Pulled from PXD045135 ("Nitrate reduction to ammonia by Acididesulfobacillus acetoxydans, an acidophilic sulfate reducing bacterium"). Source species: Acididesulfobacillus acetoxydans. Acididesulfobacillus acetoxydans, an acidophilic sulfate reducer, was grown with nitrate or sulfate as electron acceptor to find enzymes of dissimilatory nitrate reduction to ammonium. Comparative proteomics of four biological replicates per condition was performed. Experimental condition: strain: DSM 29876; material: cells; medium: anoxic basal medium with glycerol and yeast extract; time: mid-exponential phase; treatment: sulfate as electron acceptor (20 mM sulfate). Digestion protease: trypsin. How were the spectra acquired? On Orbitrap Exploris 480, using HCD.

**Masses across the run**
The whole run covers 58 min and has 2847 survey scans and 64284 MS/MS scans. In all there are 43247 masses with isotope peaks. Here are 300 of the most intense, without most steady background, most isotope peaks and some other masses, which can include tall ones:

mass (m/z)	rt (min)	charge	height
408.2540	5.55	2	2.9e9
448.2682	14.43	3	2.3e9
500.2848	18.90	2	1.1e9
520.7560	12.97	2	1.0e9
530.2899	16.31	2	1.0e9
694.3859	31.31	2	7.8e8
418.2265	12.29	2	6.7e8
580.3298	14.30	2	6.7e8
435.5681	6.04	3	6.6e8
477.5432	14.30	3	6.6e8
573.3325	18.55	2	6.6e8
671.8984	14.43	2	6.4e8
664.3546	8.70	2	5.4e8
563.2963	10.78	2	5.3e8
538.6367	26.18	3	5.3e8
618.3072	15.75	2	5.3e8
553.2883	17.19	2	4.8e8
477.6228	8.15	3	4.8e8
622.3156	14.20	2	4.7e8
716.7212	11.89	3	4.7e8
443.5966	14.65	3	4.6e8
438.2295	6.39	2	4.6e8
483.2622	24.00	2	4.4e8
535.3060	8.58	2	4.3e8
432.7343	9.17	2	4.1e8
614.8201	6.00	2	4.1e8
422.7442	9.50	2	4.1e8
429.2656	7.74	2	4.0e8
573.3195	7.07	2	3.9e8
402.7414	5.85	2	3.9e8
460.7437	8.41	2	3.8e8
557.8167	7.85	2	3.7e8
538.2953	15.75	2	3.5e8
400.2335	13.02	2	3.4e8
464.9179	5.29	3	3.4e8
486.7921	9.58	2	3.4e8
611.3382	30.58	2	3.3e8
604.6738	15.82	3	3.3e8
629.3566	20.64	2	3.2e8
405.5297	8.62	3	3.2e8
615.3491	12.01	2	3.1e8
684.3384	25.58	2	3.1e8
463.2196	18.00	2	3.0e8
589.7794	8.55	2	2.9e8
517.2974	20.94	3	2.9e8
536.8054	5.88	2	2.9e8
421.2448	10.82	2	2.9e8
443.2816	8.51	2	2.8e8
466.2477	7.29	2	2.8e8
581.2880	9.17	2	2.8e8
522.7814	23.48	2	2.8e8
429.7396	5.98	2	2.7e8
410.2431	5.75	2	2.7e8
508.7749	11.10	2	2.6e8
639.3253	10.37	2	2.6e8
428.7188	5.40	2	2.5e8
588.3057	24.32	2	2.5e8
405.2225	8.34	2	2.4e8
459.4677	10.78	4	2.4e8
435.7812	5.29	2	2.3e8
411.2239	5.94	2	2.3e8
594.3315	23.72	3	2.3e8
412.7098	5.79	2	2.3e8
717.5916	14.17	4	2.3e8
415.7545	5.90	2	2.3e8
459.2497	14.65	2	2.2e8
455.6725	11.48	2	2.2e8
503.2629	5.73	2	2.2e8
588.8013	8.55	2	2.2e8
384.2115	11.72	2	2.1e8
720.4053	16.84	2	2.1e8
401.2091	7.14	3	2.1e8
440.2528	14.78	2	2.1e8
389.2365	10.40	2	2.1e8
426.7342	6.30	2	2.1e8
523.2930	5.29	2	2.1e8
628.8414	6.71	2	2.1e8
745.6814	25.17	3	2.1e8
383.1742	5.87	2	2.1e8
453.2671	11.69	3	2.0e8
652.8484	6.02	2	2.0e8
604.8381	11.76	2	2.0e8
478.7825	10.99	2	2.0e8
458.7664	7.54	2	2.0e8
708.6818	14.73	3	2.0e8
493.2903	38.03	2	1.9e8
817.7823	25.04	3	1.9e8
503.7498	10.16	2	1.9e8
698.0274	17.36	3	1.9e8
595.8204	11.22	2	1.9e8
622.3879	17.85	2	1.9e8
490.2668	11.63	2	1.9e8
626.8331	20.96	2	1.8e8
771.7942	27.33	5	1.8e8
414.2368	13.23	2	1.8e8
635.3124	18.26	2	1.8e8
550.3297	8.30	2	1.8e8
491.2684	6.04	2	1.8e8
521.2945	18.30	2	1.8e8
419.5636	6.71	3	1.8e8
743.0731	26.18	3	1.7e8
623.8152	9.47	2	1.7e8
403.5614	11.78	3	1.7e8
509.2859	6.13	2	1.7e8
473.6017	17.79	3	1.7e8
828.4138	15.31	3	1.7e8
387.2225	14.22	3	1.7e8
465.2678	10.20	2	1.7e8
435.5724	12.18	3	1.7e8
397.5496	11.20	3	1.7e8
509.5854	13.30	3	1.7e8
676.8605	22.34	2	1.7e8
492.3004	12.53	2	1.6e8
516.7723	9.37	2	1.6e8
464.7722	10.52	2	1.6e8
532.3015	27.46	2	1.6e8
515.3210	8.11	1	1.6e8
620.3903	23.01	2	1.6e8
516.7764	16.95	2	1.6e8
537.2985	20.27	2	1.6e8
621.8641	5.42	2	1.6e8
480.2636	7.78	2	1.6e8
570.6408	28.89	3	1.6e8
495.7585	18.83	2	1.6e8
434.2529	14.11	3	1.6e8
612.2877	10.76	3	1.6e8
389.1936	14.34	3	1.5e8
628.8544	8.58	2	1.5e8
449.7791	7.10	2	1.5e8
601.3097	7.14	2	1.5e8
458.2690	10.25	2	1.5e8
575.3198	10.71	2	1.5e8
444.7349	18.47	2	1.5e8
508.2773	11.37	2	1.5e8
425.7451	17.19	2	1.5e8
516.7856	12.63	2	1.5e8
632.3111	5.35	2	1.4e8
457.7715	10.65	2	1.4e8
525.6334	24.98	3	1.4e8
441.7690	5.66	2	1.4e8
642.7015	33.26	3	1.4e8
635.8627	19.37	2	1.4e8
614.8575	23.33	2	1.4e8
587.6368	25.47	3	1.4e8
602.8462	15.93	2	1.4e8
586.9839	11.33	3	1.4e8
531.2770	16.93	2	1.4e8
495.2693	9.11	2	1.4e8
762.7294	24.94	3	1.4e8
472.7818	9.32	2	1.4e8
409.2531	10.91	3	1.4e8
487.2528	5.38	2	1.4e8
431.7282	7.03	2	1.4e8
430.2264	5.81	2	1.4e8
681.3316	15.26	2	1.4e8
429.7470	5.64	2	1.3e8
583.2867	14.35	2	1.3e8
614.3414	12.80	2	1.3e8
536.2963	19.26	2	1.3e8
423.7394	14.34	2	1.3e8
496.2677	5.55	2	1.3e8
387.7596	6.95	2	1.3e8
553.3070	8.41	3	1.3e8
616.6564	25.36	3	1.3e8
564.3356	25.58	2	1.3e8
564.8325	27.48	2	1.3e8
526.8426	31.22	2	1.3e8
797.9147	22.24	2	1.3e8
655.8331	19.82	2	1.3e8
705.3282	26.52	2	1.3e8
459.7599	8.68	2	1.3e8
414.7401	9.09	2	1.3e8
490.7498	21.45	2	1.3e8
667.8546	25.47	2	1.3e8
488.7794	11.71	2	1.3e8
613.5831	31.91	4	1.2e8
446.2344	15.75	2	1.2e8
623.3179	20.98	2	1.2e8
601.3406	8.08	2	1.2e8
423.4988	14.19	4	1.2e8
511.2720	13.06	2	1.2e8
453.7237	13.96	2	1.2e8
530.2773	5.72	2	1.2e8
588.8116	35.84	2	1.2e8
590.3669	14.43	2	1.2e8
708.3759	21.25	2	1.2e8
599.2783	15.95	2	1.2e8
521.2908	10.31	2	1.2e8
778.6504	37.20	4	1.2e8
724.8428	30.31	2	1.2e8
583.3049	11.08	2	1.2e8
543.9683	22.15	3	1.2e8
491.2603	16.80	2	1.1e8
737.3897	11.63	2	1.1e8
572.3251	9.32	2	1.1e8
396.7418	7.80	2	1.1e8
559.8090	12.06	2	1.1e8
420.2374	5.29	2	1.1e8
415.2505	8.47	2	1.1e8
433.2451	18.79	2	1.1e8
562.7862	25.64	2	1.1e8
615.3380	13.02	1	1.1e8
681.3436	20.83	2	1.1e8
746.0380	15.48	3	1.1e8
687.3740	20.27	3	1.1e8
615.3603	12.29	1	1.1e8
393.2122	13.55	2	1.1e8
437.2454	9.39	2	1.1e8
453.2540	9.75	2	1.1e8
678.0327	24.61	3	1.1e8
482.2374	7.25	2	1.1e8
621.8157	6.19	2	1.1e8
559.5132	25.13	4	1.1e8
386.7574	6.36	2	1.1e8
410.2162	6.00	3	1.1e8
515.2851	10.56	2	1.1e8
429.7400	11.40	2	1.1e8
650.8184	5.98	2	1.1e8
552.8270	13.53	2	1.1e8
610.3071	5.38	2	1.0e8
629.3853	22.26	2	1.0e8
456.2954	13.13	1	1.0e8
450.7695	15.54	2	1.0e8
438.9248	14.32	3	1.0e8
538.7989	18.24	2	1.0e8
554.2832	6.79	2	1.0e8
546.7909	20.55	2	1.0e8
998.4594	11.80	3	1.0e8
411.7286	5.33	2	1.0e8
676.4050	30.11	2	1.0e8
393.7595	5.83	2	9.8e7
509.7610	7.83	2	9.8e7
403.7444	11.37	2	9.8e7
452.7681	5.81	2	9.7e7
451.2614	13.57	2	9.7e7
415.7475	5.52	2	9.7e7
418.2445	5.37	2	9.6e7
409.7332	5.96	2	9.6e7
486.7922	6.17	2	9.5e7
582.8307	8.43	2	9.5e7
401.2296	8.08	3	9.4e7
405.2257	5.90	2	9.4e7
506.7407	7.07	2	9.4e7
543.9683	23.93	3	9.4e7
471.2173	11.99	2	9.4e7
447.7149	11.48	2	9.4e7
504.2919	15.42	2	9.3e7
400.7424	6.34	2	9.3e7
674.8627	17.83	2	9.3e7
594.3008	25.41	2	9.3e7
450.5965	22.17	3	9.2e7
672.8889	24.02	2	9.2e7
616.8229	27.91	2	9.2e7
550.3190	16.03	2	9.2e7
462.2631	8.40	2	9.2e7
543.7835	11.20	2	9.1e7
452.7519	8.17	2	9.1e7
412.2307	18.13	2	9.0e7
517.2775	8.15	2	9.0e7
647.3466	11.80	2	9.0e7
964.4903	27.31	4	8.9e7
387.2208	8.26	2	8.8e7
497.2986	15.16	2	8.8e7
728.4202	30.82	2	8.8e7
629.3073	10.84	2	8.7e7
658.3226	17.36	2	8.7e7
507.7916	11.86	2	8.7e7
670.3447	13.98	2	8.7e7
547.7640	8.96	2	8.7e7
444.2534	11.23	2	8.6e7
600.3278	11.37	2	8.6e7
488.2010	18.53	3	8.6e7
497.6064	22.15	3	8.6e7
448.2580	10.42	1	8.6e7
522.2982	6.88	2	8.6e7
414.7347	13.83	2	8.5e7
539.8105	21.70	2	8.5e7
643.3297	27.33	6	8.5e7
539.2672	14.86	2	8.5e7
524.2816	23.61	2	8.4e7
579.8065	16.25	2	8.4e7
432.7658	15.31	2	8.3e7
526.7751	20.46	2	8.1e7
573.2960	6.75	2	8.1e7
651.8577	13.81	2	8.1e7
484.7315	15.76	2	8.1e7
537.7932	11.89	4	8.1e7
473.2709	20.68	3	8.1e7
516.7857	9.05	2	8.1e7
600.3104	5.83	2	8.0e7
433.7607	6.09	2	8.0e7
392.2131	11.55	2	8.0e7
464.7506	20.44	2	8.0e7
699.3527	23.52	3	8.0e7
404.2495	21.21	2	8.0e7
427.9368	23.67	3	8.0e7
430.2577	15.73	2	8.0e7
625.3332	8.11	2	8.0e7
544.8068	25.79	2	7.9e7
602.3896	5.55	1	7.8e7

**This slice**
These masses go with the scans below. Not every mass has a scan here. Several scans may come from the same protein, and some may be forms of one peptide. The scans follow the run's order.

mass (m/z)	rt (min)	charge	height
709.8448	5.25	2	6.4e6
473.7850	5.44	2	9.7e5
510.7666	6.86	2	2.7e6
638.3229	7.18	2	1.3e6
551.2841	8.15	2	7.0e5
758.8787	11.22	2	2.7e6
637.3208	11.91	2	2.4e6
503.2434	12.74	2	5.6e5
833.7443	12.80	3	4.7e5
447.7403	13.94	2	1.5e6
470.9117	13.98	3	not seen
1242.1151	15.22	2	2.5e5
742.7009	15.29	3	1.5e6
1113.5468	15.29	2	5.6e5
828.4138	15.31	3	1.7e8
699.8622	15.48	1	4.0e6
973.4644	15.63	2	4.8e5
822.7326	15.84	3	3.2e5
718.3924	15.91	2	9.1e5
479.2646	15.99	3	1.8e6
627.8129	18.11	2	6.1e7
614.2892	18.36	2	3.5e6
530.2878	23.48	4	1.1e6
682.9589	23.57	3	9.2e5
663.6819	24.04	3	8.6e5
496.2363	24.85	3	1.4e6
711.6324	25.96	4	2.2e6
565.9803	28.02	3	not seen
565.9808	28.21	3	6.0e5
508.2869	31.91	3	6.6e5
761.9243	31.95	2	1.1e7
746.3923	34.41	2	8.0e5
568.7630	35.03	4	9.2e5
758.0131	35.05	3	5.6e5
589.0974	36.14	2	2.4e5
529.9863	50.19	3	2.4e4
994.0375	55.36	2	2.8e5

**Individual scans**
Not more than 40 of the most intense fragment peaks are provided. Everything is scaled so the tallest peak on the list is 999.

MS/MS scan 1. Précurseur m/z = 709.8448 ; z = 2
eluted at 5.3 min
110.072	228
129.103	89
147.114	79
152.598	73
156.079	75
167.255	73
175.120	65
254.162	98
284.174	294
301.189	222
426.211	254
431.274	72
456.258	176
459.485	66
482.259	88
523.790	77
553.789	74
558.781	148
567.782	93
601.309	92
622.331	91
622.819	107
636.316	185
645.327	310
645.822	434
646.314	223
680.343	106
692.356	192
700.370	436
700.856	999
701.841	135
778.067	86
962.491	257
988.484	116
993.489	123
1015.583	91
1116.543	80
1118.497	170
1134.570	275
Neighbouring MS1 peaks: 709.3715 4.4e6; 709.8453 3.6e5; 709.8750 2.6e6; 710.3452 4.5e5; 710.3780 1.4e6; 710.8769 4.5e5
Candidate: PRGDHTGPNGEGPK [probable, 90%]
From: Af2391 predicted (DEACI_1023, A0A8S0X3Y9)
Labelled peaks: 110.072 (Imm-H), 129.103 (y1-H2O), 147.114 (y1), 254.162 (b2), 301.189 (y3), 426.211 (b4), 646.314 (b6-H2O), 680.343 (y7-H2O), 993.489 (y10), 1118.497 (b11)

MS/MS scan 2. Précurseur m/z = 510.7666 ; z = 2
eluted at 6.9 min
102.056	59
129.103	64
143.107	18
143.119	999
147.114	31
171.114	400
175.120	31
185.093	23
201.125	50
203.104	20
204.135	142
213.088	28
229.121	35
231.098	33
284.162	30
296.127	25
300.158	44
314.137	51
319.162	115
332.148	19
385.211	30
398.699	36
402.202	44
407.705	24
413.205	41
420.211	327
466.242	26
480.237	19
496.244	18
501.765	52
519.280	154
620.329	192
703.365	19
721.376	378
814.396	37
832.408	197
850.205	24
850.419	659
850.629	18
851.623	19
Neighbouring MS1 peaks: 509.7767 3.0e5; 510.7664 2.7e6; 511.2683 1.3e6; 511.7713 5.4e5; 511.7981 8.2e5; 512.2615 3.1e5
Candidate: AVETTVTDGK [confident, 99%]
From: Amidohydrolase family (DEACI_0295, A0A8S0VYG4)
Labelled peaks: 102.056 (Imm-E), 129.103 (y1-H2O), 143.119 (a2), 147.114 (y1), 171.114 (b2), 185.093 (int(TT-H2O)), 201.125 (int(TV)), 203.104 (int(TT)), 204.135 (y2), 213.088 (int(ET-H2O)), 229.121 (int(VE)), 231.098 (int(ET)), 300.158 (b3), 314.137 (int(ETT-H2O)), 319.162 (y3), 332.148 (int(ETT)), 402.202 (y4-H2O), 420.211 (y4), 466.242 (y9-H2O++), 501.765 (parent-H2O++), 519.280 (y5), 620.329 (y6), 703.365 (y7-H2O), 721.376 (y7), 832.408 (y8-H2O), 850.419 (y8)

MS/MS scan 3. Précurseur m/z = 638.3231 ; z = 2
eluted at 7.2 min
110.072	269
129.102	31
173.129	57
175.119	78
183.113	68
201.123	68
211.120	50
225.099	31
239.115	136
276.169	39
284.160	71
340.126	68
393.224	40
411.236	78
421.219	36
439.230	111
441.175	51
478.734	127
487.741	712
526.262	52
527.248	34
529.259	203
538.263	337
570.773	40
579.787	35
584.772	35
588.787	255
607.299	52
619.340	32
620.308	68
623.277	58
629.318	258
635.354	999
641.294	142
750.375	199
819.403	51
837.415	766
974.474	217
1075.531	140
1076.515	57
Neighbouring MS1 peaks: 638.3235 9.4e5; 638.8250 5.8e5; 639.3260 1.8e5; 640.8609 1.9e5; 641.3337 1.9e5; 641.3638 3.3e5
Candidate: VTTHSDPVYTR [confident, 99%]
From: Alanine dehydrogenase (DEACI_2540, A0A8S0WGR0)
Labelled peaks: 110.072 (Imm-H), 173.129 (a2), 175.119 (y1), 183.113 (b2-H2O), 201.123 (b2), 211.120 (int(TH-CO)), 225.099 (int(HS)), 239.115 (int(TH)), 276.169 (y2), 284.160 (b3-H2O), 340.126 (int(HSD)), 411.236 (a4), 421.219 (b4-H2O), 439.230 (b4), 441.175 (int(THSD)), 478.734 (y8-H2O++), 487.741 (y8++), 526.262 (b5), 529.259 (y9-H2O++), 538.263 (y9++), 579.787 (y10-H2O++), 588.787 (y10++), 623.277 (b6-H2O), 629.318 (parent-H2O++), 635.354 (y5), 641.294 (b6), 750.375 (y6), 819.403 (b8-H2O), 837.415 (b8), 974.474 (y8), 1075.531 (y9)

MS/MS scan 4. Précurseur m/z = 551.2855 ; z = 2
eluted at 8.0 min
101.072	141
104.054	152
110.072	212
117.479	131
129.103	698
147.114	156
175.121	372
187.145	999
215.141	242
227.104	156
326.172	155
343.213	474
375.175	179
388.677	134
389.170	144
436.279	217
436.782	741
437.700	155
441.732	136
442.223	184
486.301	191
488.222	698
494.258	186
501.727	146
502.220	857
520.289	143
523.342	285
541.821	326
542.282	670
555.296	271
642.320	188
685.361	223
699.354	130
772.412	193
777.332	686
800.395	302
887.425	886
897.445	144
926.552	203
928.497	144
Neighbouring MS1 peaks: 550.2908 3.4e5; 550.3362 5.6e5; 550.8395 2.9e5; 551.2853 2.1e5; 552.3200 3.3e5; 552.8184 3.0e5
Candidate: TLSGTSPDPAR [confident, 99%]
From: ABC transporter (DEACI_1573, A0A8S0W3F8)
Labelled peaks: 175.121 (y1), 187.145 (a2), 215.141 (b2), 343.213 (y3), 442.223 (b5-H2O), 542.282 (parent-H2O++), 555.296 (y5), 642.320 (y6), 800.395 (y8), 887.425 (y9)

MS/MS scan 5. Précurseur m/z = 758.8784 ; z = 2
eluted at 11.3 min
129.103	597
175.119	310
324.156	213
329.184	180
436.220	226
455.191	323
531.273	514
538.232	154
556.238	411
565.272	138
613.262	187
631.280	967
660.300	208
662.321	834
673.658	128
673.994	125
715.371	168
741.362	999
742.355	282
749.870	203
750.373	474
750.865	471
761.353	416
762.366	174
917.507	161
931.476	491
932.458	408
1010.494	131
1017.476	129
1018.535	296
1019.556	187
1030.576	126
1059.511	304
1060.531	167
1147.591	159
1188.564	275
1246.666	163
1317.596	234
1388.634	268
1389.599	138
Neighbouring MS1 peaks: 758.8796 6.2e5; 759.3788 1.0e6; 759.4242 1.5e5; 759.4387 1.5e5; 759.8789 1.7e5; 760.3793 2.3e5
Candidate: KAEEQGITEPQMR [confident, 99%]
From: Helix_turn_helix multiple antibiotic resistance protein (DEACI_2017, A0A8S0WZX8)
Labelled peaks: 175.119 (y1), 329.184 (b3), 531.273 (y4), 749.870 (parent-H2O++), 750.373 (parent-NH3++), 761.353 (y6), 931.476 (y8), 1059.511 (y9), 1188.564 (y10), 1317.596 (y11), 1388.634 (y12)

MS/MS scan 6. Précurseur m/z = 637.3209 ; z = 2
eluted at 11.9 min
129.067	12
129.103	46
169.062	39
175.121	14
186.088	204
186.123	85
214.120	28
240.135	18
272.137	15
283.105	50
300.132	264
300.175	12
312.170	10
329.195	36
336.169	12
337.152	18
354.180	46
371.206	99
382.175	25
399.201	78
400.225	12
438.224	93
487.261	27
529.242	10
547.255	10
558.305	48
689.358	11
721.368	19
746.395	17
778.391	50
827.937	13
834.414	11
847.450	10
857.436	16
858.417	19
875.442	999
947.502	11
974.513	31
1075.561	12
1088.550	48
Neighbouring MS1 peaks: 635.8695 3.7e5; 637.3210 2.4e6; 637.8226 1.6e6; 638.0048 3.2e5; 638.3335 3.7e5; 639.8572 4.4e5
Candidate: GQNVPGYASAPGR [confident, 99%]
From: Af2391 predicted (DEACI_1023, A0A8S0X3Y9)
Labelled peaks: 169.062 (b2-NH3), 175.121 (y1), 186.088 (b2), 186.123 (int(NV-CO)), 214.120 (int(NV)), 272.137 (a3), 283.105 (b3-NH3), 300.132 (b3), 312.170 (y3-NH3), 329.195 (y3), 371.206 (a4), 382.175 (b4-NH3), 399.201 (b4), 438.224 (y9++), 487.261 (y5), 547.255 (int(PGYASA)), 558.305 (y6), 721.368 (y7), 778.391 (y8), 857.436 (y9-H2O), 858.417 (y9-NH3), 875.442 (y9), 974.513 (y10), 1088.550 (y11)

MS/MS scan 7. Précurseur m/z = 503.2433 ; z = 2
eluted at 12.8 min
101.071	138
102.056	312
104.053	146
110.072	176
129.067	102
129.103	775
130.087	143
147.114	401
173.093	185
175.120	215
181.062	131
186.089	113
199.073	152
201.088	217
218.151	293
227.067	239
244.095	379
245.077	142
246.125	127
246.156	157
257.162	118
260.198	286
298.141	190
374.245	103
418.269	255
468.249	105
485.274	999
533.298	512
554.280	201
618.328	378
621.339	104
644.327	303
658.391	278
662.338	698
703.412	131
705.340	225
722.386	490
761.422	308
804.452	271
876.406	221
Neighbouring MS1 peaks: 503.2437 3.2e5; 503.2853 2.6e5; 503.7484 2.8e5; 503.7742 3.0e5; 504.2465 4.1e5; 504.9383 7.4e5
Candidate: EDVEDSLAK [confident, 99%]
From: Amidohydrolase family (DEACI_0295, A0A8S0VYG4)
Labelled peaks: 102.056 (a1), 129.103 (y1-H2O), 130.087 (y1-NH3), 147.114 (y1), 218.151 (y2), 227.067 (b2-H2O), 245.077 (b2), 418.269 (y4), 533.298 (y5), 644.327 (y6-H2O), 662.338 (y6)

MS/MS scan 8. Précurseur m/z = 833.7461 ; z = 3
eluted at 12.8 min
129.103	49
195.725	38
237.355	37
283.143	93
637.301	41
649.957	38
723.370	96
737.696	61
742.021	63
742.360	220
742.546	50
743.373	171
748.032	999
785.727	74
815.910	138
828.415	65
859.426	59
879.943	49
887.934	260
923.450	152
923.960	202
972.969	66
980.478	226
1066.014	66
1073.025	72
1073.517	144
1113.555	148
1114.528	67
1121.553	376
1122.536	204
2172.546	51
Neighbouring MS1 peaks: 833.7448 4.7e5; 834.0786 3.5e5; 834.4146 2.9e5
Candidate: SGIPGQNAGSGQGSGGP[+15.9949]GFTGRAPVNR [unlikely, 30%]
From: Af2391 predicted (DEACI_1023, A0A8S0X3Y9), if the peptide is right
Labelled peaks: 283.143 (int(PGQ)), 637.301 (b7-NH3), 723.370 (y15++), 748.032 (y24+++), 785.727 (y25+++), 815.910 (y17++), 859.426 (y18++), 887.934 (y19++), 923.450 (y20++), 923.960 (y20++ iso1), 980.478 (y21++), 1073.025 (y23++), 1121.553 (y24++)

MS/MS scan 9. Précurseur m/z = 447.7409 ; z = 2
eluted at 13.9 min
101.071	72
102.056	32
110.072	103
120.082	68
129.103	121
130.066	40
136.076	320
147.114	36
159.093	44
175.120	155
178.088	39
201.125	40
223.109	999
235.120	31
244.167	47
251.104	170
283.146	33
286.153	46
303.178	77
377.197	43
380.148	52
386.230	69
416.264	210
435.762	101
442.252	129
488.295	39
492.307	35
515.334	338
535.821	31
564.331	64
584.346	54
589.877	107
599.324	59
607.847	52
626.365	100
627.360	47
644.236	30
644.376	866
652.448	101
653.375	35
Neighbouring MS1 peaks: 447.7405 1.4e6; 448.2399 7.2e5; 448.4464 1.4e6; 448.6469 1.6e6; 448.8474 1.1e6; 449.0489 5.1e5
Candidate: SYEVLQR [confident, 99%]
From: UDP-N-acetylglucosamine 2-epimerase (DEACI_2087, A0A8S0X1H9)
Labelled peaks: 101.071 (Imm-Q), 102.056 (Imm-E), 136.076 (Imm-Y), 175.120 (y1), 223.109 (a2), 251.104 (b2), 286.153 (y2-NH3), 303.178 (y2), 380.148 (b3), 416.264 (y3), 515.334 (y4), 626.365 (y5-H2O), 644.376 (y5)

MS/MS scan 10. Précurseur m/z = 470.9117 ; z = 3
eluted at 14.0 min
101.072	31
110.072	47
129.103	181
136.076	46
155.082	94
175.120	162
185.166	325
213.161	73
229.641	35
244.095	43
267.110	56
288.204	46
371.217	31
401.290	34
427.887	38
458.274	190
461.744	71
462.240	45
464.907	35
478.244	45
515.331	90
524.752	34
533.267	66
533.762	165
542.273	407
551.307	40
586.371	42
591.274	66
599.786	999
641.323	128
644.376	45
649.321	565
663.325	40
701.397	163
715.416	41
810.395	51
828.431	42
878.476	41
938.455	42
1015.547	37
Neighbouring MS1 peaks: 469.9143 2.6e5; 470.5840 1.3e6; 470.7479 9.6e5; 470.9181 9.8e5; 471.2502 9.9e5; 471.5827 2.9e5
Candidate: IVDQQFEYGRR [confident, 99%]
From: fructose-bisphosphate aldolase (DEACI_0562, A0A8S0WYF7)
Labelled peaks: 101.072 (Imm-Q), 136.076 (Imm-Y), 175.120 (y1), 185.166 (a2), 213.161 (b2), 244.095 (int(DQ)), 371.217 (y3-NH3), 464.907 (parent-H2O+++), 478.244 (y7++), 533.267 (y8-H2O++), 533.762 (y8-NH3++), 542.273 (y8++), 551.307 (y4), 591.274 (y9-NH3++), 599.786 (y9++), 649.321 (y10++), 663.325 (y5-NH3), 810.395 (y6-NH3), 938.455 (y7-NH3)
Likely also present: KHEHYEKPSVR (3+, m/z 470.58): 458.274 (y4), 586.371 (y5), 715.416 (y6), 878.476 (y7)

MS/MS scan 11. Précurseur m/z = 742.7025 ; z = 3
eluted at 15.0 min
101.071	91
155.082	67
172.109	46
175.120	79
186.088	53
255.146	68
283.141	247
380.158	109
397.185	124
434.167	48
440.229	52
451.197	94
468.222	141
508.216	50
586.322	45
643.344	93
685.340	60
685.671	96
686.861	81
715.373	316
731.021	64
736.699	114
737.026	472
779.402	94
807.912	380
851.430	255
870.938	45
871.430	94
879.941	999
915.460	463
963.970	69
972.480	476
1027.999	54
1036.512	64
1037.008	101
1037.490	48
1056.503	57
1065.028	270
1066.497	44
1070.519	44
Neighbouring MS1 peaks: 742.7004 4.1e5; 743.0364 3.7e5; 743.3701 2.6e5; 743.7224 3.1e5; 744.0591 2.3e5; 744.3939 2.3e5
Candidate: PGQNAGSGQGSGGPGFTGRAPVNR [confident, 99%]
From: Af2391 predicted (DEACI_1023, A0A8S0X3Y9)
Labelled peaks: 101.071 (Imm-Q), 155.082 (b2), 175.120 (y1), 186.088 (int(GQ)), 255.146 (a3), 283.141 (b3), 380.158 (b4-NH3), 397.185 (b4), 440.229 (a5), 451.197 (b5-NH3), 468.222 (b5), 508.216 (b6-NH3), 586.322 (y11++), 643.344 (y13++), 686.861 (y14++), 715.373 (y15++), 736.699 (parent-H2O+++), 737.026 (parent-NH3+++), 779.402 (y16++), 807.912 (y17++), 851.430 (y18++), 870.938 (y19-H2O++), 871.430 (y19-NH3++), 879.941 (y19++), 915.460 (y20++), 963.970 (y21-NH3++), 972.480 (y21++), 1027.999 (y22-NH3++), 1036.512 (y22++), 1037.008 (y22++ iso1), 1056.503 (y23-NH3++), 1065.028 (y23++)

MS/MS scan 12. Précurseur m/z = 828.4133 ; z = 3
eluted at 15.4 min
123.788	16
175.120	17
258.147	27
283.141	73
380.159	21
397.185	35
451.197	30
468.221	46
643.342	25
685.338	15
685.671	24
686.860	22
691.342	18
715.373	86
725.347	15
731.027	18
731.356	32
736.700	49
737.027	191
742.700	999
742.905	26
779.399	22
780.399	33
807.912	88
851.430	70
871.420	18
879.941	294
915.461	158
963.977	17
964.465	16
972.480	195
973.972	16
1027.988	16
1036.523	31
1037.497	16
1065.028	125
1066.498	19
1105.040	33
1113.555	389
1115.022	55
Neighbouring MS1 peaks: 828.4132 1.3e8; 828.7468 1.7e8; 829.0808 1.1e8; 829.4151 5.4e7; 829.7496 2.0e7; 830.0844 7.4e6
Compared with scan 11, the neutral mass is about 257.13 Da heavier. The two peak together, so the shorter may have broken off the longer in the ion source. Recurring here: that scan's y16++, y17++, y18++, y19++, y20++, y21++, y22++ and y23++.
Candidate: SGIPGQNAGSGQGSGGPGFTGRAPVNR [confident, 99%]
From: Af2391 predicted (DEACI_1023, A0A8S0X3Y9)
Labelled peaks: 175.120 (y1), 258.147 (b3), 283.141 (int(PGQ)), 397.185 (int(PGQN)), 468.221 (int(PGQNA)), 643.342 (y13++), 686.860 (y14++), 715.373 (y15++), 742.700 (y24+++), 779.399 (y16++), 780.399 (y25+++), 807.912 (y17++), 851.430 (y18++), 871.420 (y19-NH3++), 879.941 (y19++), 915.461 (y20++), 963.977 (y21-NH3++), 964.465 (b22++), 972.480 (y21++), 1027.988 (y22-NH3++), 1036.523 (y22++), 1065.028 (y23++), 1105.040 (y24-NH3++), 1113.555 (y24++)

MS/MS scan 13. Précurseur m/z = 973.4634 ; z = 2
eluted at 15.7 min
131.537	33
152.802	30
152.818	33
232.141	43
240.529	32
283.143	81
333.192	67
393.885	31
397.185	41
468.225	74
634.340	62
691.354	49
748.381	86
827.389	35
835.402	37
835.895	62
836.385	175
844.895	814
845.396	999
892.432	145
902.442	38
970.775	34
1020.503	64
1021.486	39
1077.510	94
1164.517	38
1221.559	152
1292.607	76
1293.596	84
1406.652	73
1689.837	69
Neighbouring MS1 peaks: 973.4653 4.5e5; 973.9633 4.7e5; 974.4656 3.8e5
Candidate: SGIPGQNAGSGQGSGGPGFTGR [confident, 99%]
From: Af2391 predicted (DEACI_1023, A0A8S0X3Y9)
Labelled peaks: 232.141 (y2), 283.143 (int(PGQ)), 333.192 (y3), 397.185 (int(PGQN)), 468.225 (int(PGQNA)), 634.340 (y6), 691.354 (y7), 748.381 (y8), 835.402 (y9), 835.895 (y19-H2O++), 836.385 (y19-NH3++), 844.895 (y19++), 845.396 (y19++ iso1), 892.432 (y10), 1020.503 (y11), 1077.510 (y12), 1221.559 (y14), 1292.607 (y15), 1406.652 (y16)

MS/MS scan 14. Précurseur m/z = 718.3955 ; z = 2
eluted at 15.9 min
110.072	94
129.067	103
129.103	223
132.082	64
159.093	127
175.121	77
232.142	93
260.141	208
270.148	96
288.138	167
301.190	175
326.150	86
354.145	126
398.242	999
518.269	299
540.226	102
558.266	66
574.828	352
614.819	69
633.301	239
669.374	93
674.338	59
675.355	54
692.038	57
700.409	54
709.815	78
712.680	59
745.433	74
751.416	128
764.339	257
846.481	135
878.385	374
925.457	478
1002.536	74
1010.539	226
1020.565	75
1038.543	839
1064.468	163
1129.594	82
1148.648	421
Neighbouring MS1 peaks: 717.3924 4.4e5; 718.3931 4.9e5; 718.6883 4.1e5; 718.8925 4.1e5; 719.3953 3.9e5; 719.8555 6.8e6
Candidate: TWPARPSEIPPGK [probable, 90%]
From: UDP-N-acetylmuramoyl-tripeptide--D-alanyl-D-alanine ligase (murF, A0A8S0WHS8)
Labelled peaks: 129.103 (y1-H2O), 159.093 (Imm-W), 260.141 (a2), 288.138 (b2), 301.190 (y3), 398.242 (y4), 574.828 (y11++), 925.457 (b8), 1038.543 (b9), 1148.648 (y11)

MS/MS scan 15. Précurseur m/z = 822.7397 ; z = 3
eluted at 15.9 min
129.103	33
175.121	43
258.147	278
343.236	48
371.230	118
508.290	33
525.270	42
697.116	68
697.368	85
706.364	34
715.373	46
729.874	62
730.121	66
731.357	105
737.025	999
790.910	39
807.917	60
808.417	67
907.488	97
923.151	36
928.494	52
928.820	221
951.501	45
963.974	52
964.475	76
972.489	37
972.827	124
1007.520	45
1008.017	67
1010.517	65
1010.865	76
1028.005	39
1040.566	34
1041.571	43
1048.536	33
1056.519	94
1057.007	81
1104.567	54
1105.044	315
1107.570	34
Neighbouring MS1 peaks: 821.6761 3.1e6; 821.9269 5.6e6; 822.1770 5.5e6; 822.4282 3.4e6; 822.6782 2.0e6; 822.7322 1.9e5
Candidate: SGIPGQN[-17.0265]AGSGQGSGGPGFTGRAPVNR [unlikely, 25%]; or SGIPGQ[-17.0265]NAGSGQGSGGPGFTGRAPVNR [unlikely, 10%]
The peaks do not settle the modification site.
From: Af2391 predicted (DEACI_1023, A0A8S0X3Y9), if the peptide is right
Labelled peaks (best match): 175.121 (y1), 258.147 (b3), 706.364 (y15-H2O++), 715.373 (y15++), 737.025 (y24+++), 807.917 (y17++), 808.417 (y17++ iso1), 963.974 (y21++), 964.475 (y21++ iso1), 1028.005 (y22++), 1056.519 (y23++), 1105.044 (y24++)

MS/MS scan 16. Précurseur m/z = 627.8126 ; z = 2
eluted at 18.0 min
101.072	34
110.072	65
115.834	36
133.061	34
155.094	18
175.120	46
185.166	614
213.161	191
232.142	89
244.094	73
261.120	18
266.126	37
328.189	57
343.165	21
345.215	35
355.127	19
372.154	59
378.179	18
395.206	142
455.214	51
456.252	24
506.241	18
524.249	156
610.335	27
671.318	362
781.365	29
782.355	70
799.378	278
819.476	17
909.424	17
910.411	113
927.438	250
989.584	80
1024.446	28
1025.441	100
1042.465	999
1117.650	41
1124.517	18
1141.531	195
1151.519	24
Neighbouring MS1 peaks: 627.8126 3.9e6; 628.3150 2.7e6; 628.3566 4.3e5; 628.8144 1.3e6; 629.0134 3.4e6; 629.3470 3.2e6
Relative to scan 10, this peptide measures about 156.10 Da lighter. The peaks in common include that scan's b2 and y1. Shifted by that mass: that scan's y4 to 395.206 (y3 here).
Candidate: IVDQQFEYGR [confident, 99%]
From: fructose-bisphosphate aldolase (DEACI_0562, A0A8S0WYF7)
Labelled peaks: 101.072 (Imm-Q), 175.120 (y1), 185.166 (a2), 213.161 (b2), 232.142 (y2), 244.094 (int(DQ)), 328.189 (b3), 343.165 (int(VDQ)), 372.154 (int(DQQ)), 378.179 (y3-NH3), 395.206 (y3), 455.214 (y7-H2O++), 456.252 (b4), 506.241 (y4-H2O), 524.249 (y4), 671.318 (y5), 781.365 (y6-H2O), 782.355 (y6-NH3), 799.378 (y6), 909.424 (y7-H2O), 910.411 (y7-NH3), 927.438 (y7), 1024.446 (y8-H2O), 1025.441 (y8-NH3), 1042.465 (y8), 1124.517 (y9-NH3), 1141.531 (y9)

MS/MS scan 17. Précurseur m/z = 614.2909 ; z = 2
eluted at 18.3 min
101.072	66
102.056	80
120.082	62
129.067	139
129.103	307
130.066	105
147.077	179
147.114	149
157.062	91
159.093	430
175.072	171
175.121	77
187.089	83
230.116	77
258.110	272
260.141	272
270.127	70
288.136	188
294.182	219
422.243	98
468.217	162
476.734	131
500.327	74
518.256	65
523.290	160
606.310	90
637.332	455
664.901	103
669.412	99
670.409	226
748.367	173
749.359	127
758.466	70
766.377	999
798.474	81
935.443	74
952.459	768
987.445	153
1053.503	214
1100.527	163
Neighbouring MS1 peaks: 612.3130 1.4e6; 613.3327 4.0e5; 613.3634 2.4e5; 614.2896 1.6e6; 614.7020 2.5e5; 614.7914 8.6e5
Candidate: SSTWENTQFK [confident, 99%]
From: Carbohydrate ABC transporter substrate-binding protein, CUT1 (DEACI_0061, A0A8S0Y4K7)
Labelled peaks: 101.072 (Imm-Q), 102.056 (Imm-E), 120.082 (Imm-F), 129.103 (y1-H2O), 147.077 (a2), 147.114 (y1), 157.062 (b2-H2O), 159.093 (Imm-W), 175.072 (b2), 230.116 (int(TQ)), 258.110 (b3-H2O), 260.141 (int(TW-CO)), 270.127 (int(TW-H2O)), 288.136 (int(TW)), 294.182 (y2), 422.243 (y3), 468.217 (y7-NH3++), 476.734 (y7++), 518.256 (y8-H2O++), 523.290 (y4), 637.332 (y5), 748.367 (y6-H2O), 766.377 (y6), 952.459 (y7), 1053.503 (y8)

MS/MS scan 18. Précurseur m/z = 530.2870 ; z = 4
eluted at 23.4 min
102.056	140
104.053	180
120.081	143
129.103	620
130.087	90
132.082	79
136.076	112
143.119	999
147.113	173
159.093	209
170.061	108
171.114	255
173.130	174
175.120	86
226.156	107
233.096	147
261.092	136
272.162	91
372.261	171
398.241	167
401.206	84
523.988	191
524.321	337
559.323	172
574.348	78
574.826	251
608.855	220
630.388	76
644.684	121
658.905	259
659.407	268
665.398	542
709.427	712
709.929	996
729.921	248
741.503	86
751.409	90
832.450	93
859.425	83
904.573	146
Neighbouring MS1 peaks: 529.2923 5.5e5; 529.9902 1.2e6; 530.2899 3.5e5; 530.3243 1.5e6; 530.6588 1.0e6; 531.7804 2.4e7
Candidate: WGPDVKTWPARPSEIPPGK [possible, 60%]
From: UDP-N-acetylmuramoyl-tripeptide--D-alanyl-D-alanine ligase (murF, A0A8S0WHS8), if the peptide is right
Labelled peaks: 102.056 (Imm-E), 129.103 (y1-H2O), 130.087 (y1-NH3), 147.113 (y1), 159.093 (Imm-W), 398.241 (y4), 574.826 (y11++), 644.684 (y18+++)

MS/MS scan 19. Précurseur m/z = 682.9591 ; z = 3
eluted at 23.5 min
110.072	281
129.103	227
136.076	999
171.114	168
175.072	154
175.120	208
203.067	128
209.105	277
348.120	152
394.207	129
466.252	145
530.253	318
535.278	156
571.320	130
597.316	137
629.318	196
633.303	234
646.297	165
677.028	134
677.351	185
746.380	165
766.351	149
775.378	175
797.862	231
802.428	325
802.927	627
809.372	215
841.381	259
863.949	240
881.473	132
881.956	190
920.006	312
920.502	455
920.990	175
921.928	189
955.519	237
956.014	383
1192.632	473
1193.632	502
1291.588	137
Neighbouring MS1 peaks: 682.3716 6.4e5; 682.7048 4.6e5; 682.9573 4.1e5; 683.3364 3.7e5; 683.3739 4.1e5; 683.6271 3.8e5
Candidate: DSYSGEEEM[+15.9949]FNLVHAM[+15.9949]R [probable, 90%]
From: fructose-bisphosphate aldolase (DEACI_0562, A0A8S0WYF7)
Labelled peaks: 110.072 (Imm-H), 136.076 (Imm-Y), 175.072 (a2), 175.120 (y1), 203.067 (b2), 348.120 (b3-H2O), 466.252 (y4-CH4SO), 530.253 (y4), 629.318 (y5), 797.862 (y13++), 809.372 (y14-CH4SO++), 841.381 (y14++)

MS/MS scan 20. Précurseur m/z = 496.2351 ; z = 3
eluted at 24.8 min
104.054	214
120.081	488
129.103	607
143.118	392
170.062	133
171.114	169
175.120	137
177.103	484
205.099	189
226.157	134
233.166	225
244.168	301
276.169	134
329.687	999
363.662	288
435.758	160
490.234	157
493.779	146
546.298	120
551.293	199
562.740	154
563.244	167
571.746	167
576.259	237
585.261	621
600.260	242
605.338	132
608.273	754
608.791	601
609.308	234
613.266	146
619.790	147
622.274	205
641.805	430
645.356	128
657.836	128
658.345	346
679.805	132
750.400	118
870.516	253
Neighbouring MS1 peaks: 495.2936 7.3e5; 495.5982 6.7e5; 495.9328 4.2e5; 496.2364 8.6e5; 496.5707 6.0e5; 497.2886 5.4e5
Candidate: GFIAALDQSGGSTPK + a calcium ion in place of two protons (+37.947 Da) (site open) [possible, 40%]
From: fructose-bisphosphate aldolase (DEACI_0562, A0A8S0WYF7), if the peptide is right
Labelled peaks: 120.081 (Imm-F), 129.103 (y1-H2O), 177.103 (a2), 205.099 (b2), 226.157 (y2-H2O), 244.168 (y2), 490.234 (parent-H2O+++), 546.298 (y6), 576.259 (y12-H2O++), 585.261 (y12++), 641.805 (y13++)

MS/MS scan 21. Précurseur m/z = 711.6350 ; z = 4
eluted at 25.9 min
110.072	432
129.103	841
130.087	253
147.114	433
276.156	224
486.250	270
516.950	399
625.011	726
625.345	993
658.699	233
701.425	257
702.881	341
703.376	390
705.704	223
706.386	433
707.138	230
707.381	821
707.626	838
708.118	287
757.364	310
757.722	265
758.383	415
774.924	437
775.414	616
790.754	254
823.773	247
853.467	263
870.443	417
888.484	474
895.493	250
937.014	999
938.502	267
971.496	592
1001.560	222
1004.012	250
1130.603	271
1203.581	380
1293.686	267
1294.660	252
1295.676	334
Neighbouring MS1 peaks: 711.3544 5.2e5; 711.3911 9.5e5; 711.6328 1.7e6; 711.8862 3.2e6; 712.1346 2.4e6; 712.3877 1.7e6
Candidate: NSENRVGITPAGVHAFVQAGHQVVVEK [confident, 99%]
From: Alanine dehydrogenase (DEACI_2540, A0A8S0WGR0)
Labelled peaks: 110.072 (Imm-H), 129.103 (y1-H2O), 130.087 (y1-NH3), 147.114 (y1), 276.156 (y2), 486.250 (b9++), 516.950 (y14+++), 625.011 (y18+++), 625.345 (y18+++ iso1), 658.699 (y19+++), 701.425 (y6), 706.386 (y13++), 707.138 (parent-H2O++++), 707.381 (parent-NH3++++), 707.626 (parent-NH3++++ iso1), 757.364 (b7), 757.722 (b22+++), 774.924 (y14++), 790.754 (b23+++), 823.773 (b24+++), 870.443 (b8), 888.484 (y17++), 895.493 (y8), 937.014 (y18++), 971.496 (b9), 1295.676 (b13)

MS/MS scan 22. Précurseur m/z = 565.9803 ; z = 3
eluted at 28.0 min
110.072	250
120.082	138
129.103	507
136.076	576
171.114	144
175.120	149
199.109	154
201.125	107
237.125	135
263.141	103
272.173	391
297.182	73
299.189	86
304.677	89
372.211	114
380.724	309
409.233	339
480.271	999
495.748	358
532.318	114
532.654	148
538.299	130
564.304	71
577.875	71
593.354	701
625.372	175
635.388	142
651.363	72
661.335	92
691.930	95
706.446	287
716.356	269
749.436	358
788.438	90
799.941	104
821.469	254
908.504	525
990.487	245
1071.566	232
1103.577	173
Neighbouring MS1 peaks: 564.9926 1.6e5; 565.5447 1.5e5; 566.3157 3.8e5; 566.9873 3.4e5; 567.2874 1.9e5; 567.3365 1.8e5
Candidate: PTKANLYSDLIAHPR [confident, 99%]
From: fructose-bisphosphate aldolase (DEACI_0562, A0A8S0WYF7)
Labelled peaks: 110.072 (Imm-H), 136.076 (Imm-Y), 171.114 (a2), 175.120 (y1), 199.109 (b2), 272.173 (y2), 297.182 (y5++), 304.677 (b6-NH3++), 409.233 (y3), 480.271 (y4), 495.748 (b9++), 593.354 (y5), 625.372 (b6), 706.446 (y6), 788.438 (b7), 799.941 (y14++), 821.469 (y7), 908.504 (y8), 990.487 (b9), 1071.566 (y9), 1103.577 (b10)

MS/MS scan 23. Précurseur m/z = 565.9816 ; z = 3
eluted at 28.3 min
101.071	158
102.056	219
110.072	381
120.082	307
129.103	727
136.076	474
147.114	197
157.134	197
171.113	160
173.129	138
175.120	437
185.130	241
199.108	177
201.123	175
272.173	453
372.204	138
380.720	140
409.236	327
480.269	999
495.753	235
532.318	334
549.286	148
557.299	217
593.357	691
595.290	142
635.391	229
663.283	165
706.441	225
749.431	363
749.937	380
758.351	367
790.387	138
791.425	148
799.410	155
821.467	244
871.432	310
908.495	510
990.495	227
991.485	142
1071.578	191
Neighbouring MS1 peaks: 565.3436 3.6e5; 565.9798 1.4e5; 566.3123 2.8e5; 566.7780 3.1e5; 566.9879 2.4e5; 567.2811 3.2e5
Same precursor as scan 22 and at about the same time. Recurring here: scan 22's y2, y3, y4, y5, y6, y7, y8 and y9.
Candidate: PTKANLYSDLIAHPR [confident, 99%]
From: fructose-bisphosphate aldolase (DEACI_0562, A0A8S0WYF7)
Labelled peaks: 110.072 (Imm-H), 136.076 (Imm-Y), 157.134 (int(IA-CO)), 171.113 (a2), 175.120 (y1), 185.130 (int(IA)), 199.108 (b2), 272.173 (y2), 409.236 (y3), 480.269 (y4), 495.753 (b9++), 593.357 (y5), 706.441 (y6), 749.431 (y13++), 749.937 (y13++ iso1), 791.425 (y14-NH3++), 821.467 (y7), 908.495 (y8), 990.495 (b9), 1071.578 (y9)

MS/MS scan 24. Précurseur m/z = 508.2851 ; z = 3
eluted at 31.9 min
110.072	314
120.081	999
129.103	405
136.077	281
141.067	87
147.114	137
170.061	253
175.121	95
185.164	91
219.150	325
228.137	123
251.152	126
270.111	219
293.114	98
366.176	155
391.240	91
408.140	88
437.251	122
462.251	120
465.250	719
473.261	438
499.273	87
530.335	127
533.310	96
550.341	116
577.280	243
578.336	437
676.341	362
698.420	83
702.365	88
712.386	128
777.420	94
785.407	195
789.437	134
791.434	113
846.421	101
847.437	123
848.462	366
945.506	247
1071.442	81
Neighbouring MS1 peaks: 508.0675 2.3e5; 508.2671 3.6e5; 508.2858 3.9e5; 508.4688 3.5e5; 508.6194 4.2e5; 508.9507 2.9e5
Candidate: HLDVLPGDVSVMLK [confident, 99%]
From: fructose-bisphosphate aldolase (DEACI_0562, A0A8S0WYF7)
Labelled peaks: 110.072 (Imm-H), 129.103 (y1-H2O), 147.114 (y1), 251.152 (b2), 270.111 (int(PGD)), 366.176 (b3), 391.240 (y3), 437.251 (a4), 465.250 (b4), 473.261 (y9++), 550.341 (a5), 578.336 (b5), 791.434 (y7), 847.437 (b8), 848.462 (y8)

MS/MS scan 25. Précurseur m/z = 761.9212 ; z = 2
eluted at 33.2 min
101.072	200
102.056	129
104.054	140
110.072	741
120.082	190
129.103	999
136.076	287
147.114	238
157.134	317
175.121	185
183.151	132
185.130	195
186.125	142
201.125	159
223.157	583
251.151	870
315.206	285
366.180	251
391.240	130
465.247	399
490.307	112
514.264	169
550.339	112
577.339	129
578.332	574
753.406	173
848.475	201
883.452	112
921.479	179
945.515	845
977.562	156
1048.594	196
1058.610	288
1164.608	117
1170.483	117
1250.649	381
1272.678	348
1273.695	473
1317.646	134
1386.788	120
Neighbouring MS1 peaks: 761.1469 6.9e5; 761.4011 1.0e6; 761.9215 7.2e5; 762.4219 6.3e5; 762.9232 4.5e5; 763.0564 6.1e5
Same neutral mass as scan 24, in a different charge state. Recurring here: scan 24's b2, b3, b4, b5, y1 and y3.
Candidate: HLDVLPGDVSVMLK [confident, 99%]
From: fructose-bisphosphate aldolase (DEACI_0562, A0A8S0WYF7)
Labelled peaks: 104.054 (Imm-M), 110.072 (Imm-H), 129.103 (y1-H2O), 147.114 (y1), 223.157 (a2), 251.151 (b2), 366.180 (b3), 391.240 (y3), 465.247 (b4), 490.307 (y4), 550.339 (a5), 577.339 (y5), 578.332 (b5), 753.406 (parent-NH3++), 945.515 (y9), 1058.610 (y10), 1272.678 (y12)

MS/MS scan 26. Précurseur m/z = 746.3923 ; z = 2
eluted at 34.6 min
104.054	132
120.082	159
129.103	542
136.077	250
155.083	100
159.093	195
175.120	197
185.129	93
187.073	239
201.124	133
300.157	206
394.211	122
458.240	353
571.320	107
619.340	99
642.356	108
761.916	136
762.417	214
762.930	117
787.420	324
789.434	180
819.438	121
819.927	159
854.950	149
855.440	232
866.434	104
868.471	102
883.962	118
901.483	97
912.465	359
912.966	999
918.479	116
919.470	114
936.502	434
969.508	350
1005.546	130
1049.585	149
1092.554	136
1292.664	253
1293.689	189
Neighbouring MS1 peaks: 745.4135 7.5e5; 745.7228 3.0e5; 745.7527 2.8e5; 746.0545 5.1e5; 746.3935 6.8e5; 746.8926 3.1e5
Candidate: AQGGEIFFALPGER [confident, 99%]
From: UDP-N-acetylmuramoyl-tripeptide--D-alanyl-D-alanine ligase (murF, A0A8S0WHS8)
Labelled peaks: 120.082 (Imm-F), 175.120 (y1), 300.157 (int(GEI)), 458.240 (y4), 571.320 (y5), 642.356 (y6), 789.434 (y7), 918.479 (y8-H2O), 919.470 (y8-NH3), 936.502 (y8), 1049.585 (y9), 1292.664 (y12)

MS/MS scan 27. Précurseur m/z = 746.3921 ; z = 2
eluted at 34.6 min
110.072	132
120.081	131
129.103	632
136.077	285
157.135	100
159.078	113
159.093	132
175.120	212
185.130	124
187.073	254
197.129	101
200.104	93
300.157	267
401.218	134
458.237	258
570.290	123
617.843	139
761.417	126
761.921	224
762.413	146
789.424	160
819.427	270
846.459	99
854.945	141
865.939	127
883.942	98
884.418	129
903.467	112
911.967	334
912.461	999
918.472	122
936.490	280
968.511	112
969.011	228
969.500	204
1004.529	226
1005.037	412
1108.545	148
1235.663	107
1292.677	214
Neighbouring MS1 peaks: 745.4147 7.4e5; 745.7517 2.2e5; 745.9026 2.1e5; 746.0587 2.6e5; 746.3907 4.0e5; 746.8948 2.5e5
The same precursor as scan 26 and at about the same time. Shared peaks include scan 26's y1, y4, y7, y8 and y12.
Candidate: AQGGEIFFALPGER [probable, 90%]
From: UDP-N-acetylmuramoyl-tripeptide--D-alanyl-D-alanine ligase (murF, A0A8S0WHS8)
Labelled peaks: 120.081 (Imm-F), 175.120 (y1), 200.104 (b2), 458.237 (y4), 789.424 (y7), 918.472 (y8-H2O), 936.490 (y8), 1235.663 (y11), 1292.677 (y12)

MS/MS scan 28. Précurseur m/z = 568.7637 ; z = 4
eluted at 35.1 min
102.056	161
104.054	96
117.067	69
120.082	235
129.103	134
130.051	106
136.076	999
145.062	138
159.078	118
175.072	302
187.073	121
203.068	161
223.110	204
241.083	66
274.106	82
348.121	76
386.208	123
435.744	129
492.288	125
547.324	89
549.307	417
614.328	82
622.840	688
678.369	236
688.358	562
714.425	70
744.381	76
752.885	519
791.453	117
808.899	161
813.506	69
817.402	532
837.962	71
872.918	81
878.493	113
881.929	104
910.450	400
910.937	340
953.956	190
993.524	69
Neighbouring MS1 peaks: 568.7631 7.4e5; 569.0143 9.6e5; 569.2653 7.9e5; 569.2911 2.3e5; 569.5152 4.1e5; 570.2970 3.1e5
Against scan 19, this peptide measures about 225.17 Da heavier. The peaks in common include scan 19's b2. Moved by the same mass, divided by the ion's charge: scan 19's y13++ to 910.450 (y15++ here), y14++ to 953.956 (y16++ here).
Candidate: DSYSGEEEMFNLVHAMRTR [confident, 99%]
From: fructose-bisphosphate aldolase (DEACI_0562, A0A8S0WYF7)
Labelled peaks: 102.056 (Imm-E), 104.054 (Imm-M), 120.082 (Imm-F), 136.076 (Imm-Y), 159.078 (int(GE-CO)), 175.072 (a2), 187.073 (int(GE)), 203.068 (b2), 274.106 (int(SGE)), 348.121 (b3-H2O), 386.208 (y6++), 435.744 (y7++), 492.288 (y8++), 549.307 (y9++), 614.328 (y10-NH3++), 622.840 (y10++), 688.358 (y11++), 744.381 (y12-NH3++), 752.885 (y12++), 808.899 (y13-NH3++), 817.402 (y13++), 872.918 (y14-H2O++), 881.929 (y14++), 910.450 (y15++), 953.956 (y16++)
Likely also present: GSDSIMWTLK (2+, m/z 569.28): 145.062 (b2), 547.324 (y4), 678.369 (y5), 791.453 (y6), 878.493 (y7)

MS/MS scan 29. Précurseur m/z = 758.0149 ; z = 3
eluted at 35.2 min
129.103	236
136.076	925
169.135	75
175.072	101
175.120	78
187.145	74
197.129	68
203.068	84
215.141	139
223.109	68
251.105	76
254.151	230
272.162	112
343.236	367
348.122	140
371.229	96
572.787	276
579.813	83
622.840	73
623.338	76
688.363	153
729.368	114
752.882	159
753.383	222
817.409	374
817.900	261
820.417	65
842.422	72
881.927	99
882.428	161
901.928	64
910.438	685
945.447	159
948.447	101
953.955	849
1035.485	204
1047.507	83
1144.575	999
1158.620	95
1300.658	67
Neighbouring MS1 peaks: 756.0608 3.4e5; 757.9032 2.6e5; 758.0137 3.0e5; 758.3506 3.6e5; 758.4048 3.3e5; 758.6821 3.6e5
The same neutral mass as scan 28, in a different charge state and at about the same time. The peaks in common include that scan's b2, y10++, y11++, y12++, y13++, y14++, y15++ and y16++.
Candidate: DSYSGEEEMFNLVHAMRTR [confident, 99%]
From: fructose-bisphosphate aldolase (DEACI_0562, A0A8S0WYF7)
Labelled peaks: 136.076 (Imm-Y), 175.072 (a2), 175.120 (y1), 203.068 (b2), 223.109 (int(SY-CO)), 251.105 (int(SY)), 348.122 (b3-H2O), 622.840 (y10++), 623.338 (y10++ iso1), 688.363 (y11++), 752.882 (y12++), 753.383 (y12++ iso1), 817.409 (y13++), 881.927 (y14++), 882.428 (y14++ iso1), 901.928 (y15-NH3++), 910.438 (y15++), 945.447 (y16-NH3++), 953.955 (y16++), 1035.485 (y17++)
Likely also present: LTGVPVEEMLEAAR (2+, m/z 757.90): 215.141 (b2), 272.162 (b3), 371.229 (b4), 948.447 (y8), 1144.575 (y10), 1300.658 (y12)

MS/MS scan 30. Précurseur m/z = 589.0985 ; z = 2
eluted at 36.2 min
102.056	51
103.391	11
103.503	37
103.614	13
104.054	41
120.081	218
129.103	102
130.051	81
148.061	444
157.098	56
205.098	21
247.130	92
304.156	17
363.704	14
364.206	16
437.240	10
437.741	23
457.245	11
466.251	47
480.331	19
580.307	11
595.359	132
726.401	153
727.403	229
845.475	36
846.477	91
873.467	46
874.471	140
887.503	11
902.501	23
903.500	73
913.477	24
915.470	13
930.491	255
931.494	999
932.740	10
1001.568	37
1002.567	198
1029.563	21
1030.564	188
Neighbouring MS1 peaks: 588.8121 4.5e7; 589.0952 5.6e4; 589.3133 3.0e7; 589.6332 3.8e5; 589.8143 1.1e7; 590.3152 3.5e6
Candidate: no confident match
Seems to contain ions of: RPIIDMFGVE (2+, m/z 588.81): 148.061 (y1), 247.130 (y2), 480.331 (b4), 595.359 (b5), 726.401 (b6), 873.467 (b7), 930.491 (b8)

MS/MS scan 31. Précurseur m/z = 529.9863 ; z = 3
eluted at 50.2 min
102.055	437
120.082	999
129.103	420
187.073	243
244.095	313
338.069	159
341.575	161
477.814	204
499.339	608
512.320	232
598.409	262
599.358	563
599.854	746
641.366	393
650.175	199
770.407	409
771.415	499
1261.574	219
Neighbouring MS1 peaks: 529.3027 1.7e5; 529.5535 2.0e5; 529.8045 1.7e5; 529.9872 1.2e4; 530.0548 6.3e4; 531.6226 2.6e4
Candidate: no peptide assigned

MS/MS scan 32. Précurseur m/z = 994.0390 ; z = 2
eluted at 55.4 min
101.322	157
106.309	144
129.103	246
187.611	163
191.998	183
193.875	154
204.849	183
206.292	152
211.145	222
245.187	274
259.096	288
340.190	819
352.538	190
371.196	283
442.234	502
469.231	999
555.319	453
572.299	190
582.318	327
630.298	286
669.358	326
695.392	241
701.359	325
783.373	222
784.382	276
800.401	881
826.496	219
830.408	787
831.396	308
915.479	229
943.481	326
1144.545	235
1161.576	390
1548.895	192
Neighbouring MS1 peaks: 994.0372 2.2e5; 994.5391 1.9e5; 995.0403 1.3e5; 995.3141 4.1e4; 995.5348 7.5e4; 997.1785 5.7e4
Candidate: AVAEALNMPYTPLEEILL [probable, 90%]
From: Alanine dehydrogenase (DEACI_2540, A0A8S0WGR0)
Labelled peaks: 245.187 (y2), 340.190 (int(PLE)), 371.196 (b4), 442.234 (b5), 469.231 (int(PLEE)), 555.319 (b6), 582.318 (int(PLEEI)), 669.358 (b7), 701.359 (int(PYTPLE)), 783.373 (b8-NH3), 800.401 (b8), 826.496 (y7), 1144.545 (b11-NH3), 1161.576 (b11)

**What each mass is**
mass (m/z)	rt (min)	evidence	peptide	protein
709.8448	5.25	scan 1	PRGDHTGPNGEGPK	Af2391 predicted (A0A8S0X3Y9)
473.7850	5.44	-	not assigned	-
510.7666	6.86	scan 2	AVETTVTDGK	Amidohydrolase family (A0A8S0VYG4)
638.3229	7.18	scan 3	VTTHSDPVYTR	Alanine dehydrogenase (A0A8S0WGR0)
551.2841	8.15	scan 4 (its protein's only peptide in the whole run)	TLSGTSPDPAR	ABC transporter (A0A8S0W3F8) (rests on one peptide)
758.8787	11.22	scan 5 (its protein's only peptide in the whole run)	KAEEQGITEPQMR	Helix_turn_helix multiple antibiotic resistance protein (A0A8S0WZX8) (rests on one peptide)
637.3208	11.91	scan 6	GQNVPGYASAPGR	Af2391 predicted (A0A8S0X3Y9)
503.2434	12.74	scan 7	EDVEDSLAK	Amidohydrolase family (A0A8S0VYG4)
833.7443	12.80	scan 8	SGIPGQNAGSGQGSGGP[+15.9949]GFTGRAPVNR (only a guess)	Af2391 predicted (A0A8S0X3Y9), if the peptide is right
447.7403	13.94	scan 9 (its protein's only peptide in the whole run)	SYEVLQR	UDP-N-acetylglucosamine 2-epimerase (A0A8S0X1H9) (rests on one peptide)
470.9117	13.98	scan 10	IVDQQFEYGRR	fructose-bisphosphate aldolase (A0A8S0WYF7)
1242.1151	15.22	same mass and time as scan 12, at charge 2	SGIPGQNAGSGQGSGGPGFTGRAPVNR	Af2391 predicted (A0A8S0X3Y9)
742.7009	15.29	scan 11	PGQNAGSGQGSGGPGFTGRAPVNR	Af2391 predicted (A0A8S0X3Y9)
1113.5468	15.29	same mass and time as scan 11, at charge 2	PGQNAGSGQGSGGPGFTGRAPVNR	Af2391 predicted (A0A8S0X3Y9)
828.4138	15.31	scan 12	SGIPGQNAGSGQGSGGPGFTGRAPVNR	Af2391 predicted (A0A8S0X3Y9)
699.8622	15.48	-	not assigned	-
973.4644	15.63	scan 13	SGIPGQNAGSGQGSGGPGFTGR	Af2391 predicted (A0A8S0X3Y9)
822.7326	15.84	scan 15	SGIPGQN[-17.0265]AGSGQGSGGPGFTGRAPVNR (only a guess)	Af2391 predicted (A0A8S0X3Y9), if the peptide is right
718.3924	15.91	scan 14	TWPARPSEIPPGK	murF
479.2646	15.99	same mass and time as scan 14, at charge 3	TWPARPSEIPPGK	murF
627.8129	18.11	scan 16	IVDQQFEYGR	fructose-bisphosphate aldolase (A0A8S0WYF7)
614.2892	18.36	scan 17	SSTWENTQFK	Carbohydrate ABC transporter substrate-binding protein, CUT1 (A0A8S0Y4K7)
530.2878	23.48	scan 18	WGPDVKTWPARPSEIPPGK (uncertain)	murF, if the peptide is right
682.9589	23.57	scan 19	DSYSGEEEM[+15.9949]FNLVHAM[+15.9949]R	fructose-bisphosphate aldolase (A0A8S0WYF7)
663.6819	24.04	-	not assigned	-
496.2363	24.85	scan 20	GFIAALDQSGGSTPK + a calcium ion in place of two protons (+37.947 Da) (site open) (only a guess)	fructose-bisphosphate aldolase (A0A8S0WYF7), if the peptide is right
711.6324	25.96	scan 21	NSENRVGITPAGVHAFVQAGHQVVVEK	Alanine dehydrogenase (A0A8S0WGR0)
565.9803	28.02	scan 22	PTKANLYSDLIAHPR	fructose-bisphosphate aldolase (A0A8S0WYF7)
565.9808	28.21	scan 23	PTKANLYSDLIAHPR	fructose-bisphosphate aldolase (A0A8S0WYF7)
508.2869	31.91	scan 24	HLDVLPGDVSVMLK	fructose-bisphosphate aldolase (A0A8S0WYF7)
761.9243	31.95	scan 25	HLDVLPGDVSVMLK	fructose-bisphosphate aldolase (A0A8S0WYF7)
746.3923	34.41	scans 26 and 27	AQGGEIFFALPGER	murF
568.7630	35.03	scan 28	DSYSGEEEMFNLVHAMRTR	fructose-bisphosphate aldolase (A0A8S0WYF7)
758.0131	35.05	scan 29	DSYSGEEEMFNLVHAMRTR	fructose-bisphosphate aldolase (A0A8S0WYF7)
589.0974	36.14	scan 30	not assigned	-
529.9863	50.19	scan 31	not assigned	-
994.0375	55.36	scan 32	AVAEALNMPYTPLEEILL	Alanine dehydrogenase (A0A8S0WGR0)

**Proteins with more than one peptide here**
- Scans 1, 6, 11, 12 and 13: 5 peptides of Af2391 predicted (DEACI_1023, A0A8S0X3Y9). These scans cover residues 2-15, 25-37 and 44-70 of its 82 residues. Scans 8 and 15 may belong here too.
- Scans 2 and 7: 2 peptides of Amidohydrolase family (DEACI_0295, A0A8S0VYG4). These scans cover residues 230-238 and 402-411 of its 442 residues.
- Scans 3, 21 and 32: 3 peptides of Alanine dehydrogenase (DEACI_2540, A0A8S0WGR0). These scans cover residues 11-37, 280-290 and 354-371 of its 371 residues.
- Scans 10, 16, 19, 22, 23, 24, 25, 28 and 29: 6 peptides of fructose-bisphosphate aldolase (DEACI_0562, A0A8S0WYF7). These scans cover residues 49-67, 166-176, 211-224 and 228-242 of its 306 residues. Scan 20 may belong here too.
- Scans 14, 26 and 27: 2 peptides of UDP-N-acetylmuramoyl-tripeptide--D-alanyl-D-alanine ligase (murF, A0A8S0WHS8). These scans cover residues 33-46 and 77-89 of its 478 residues. Scan 18 may belong here too.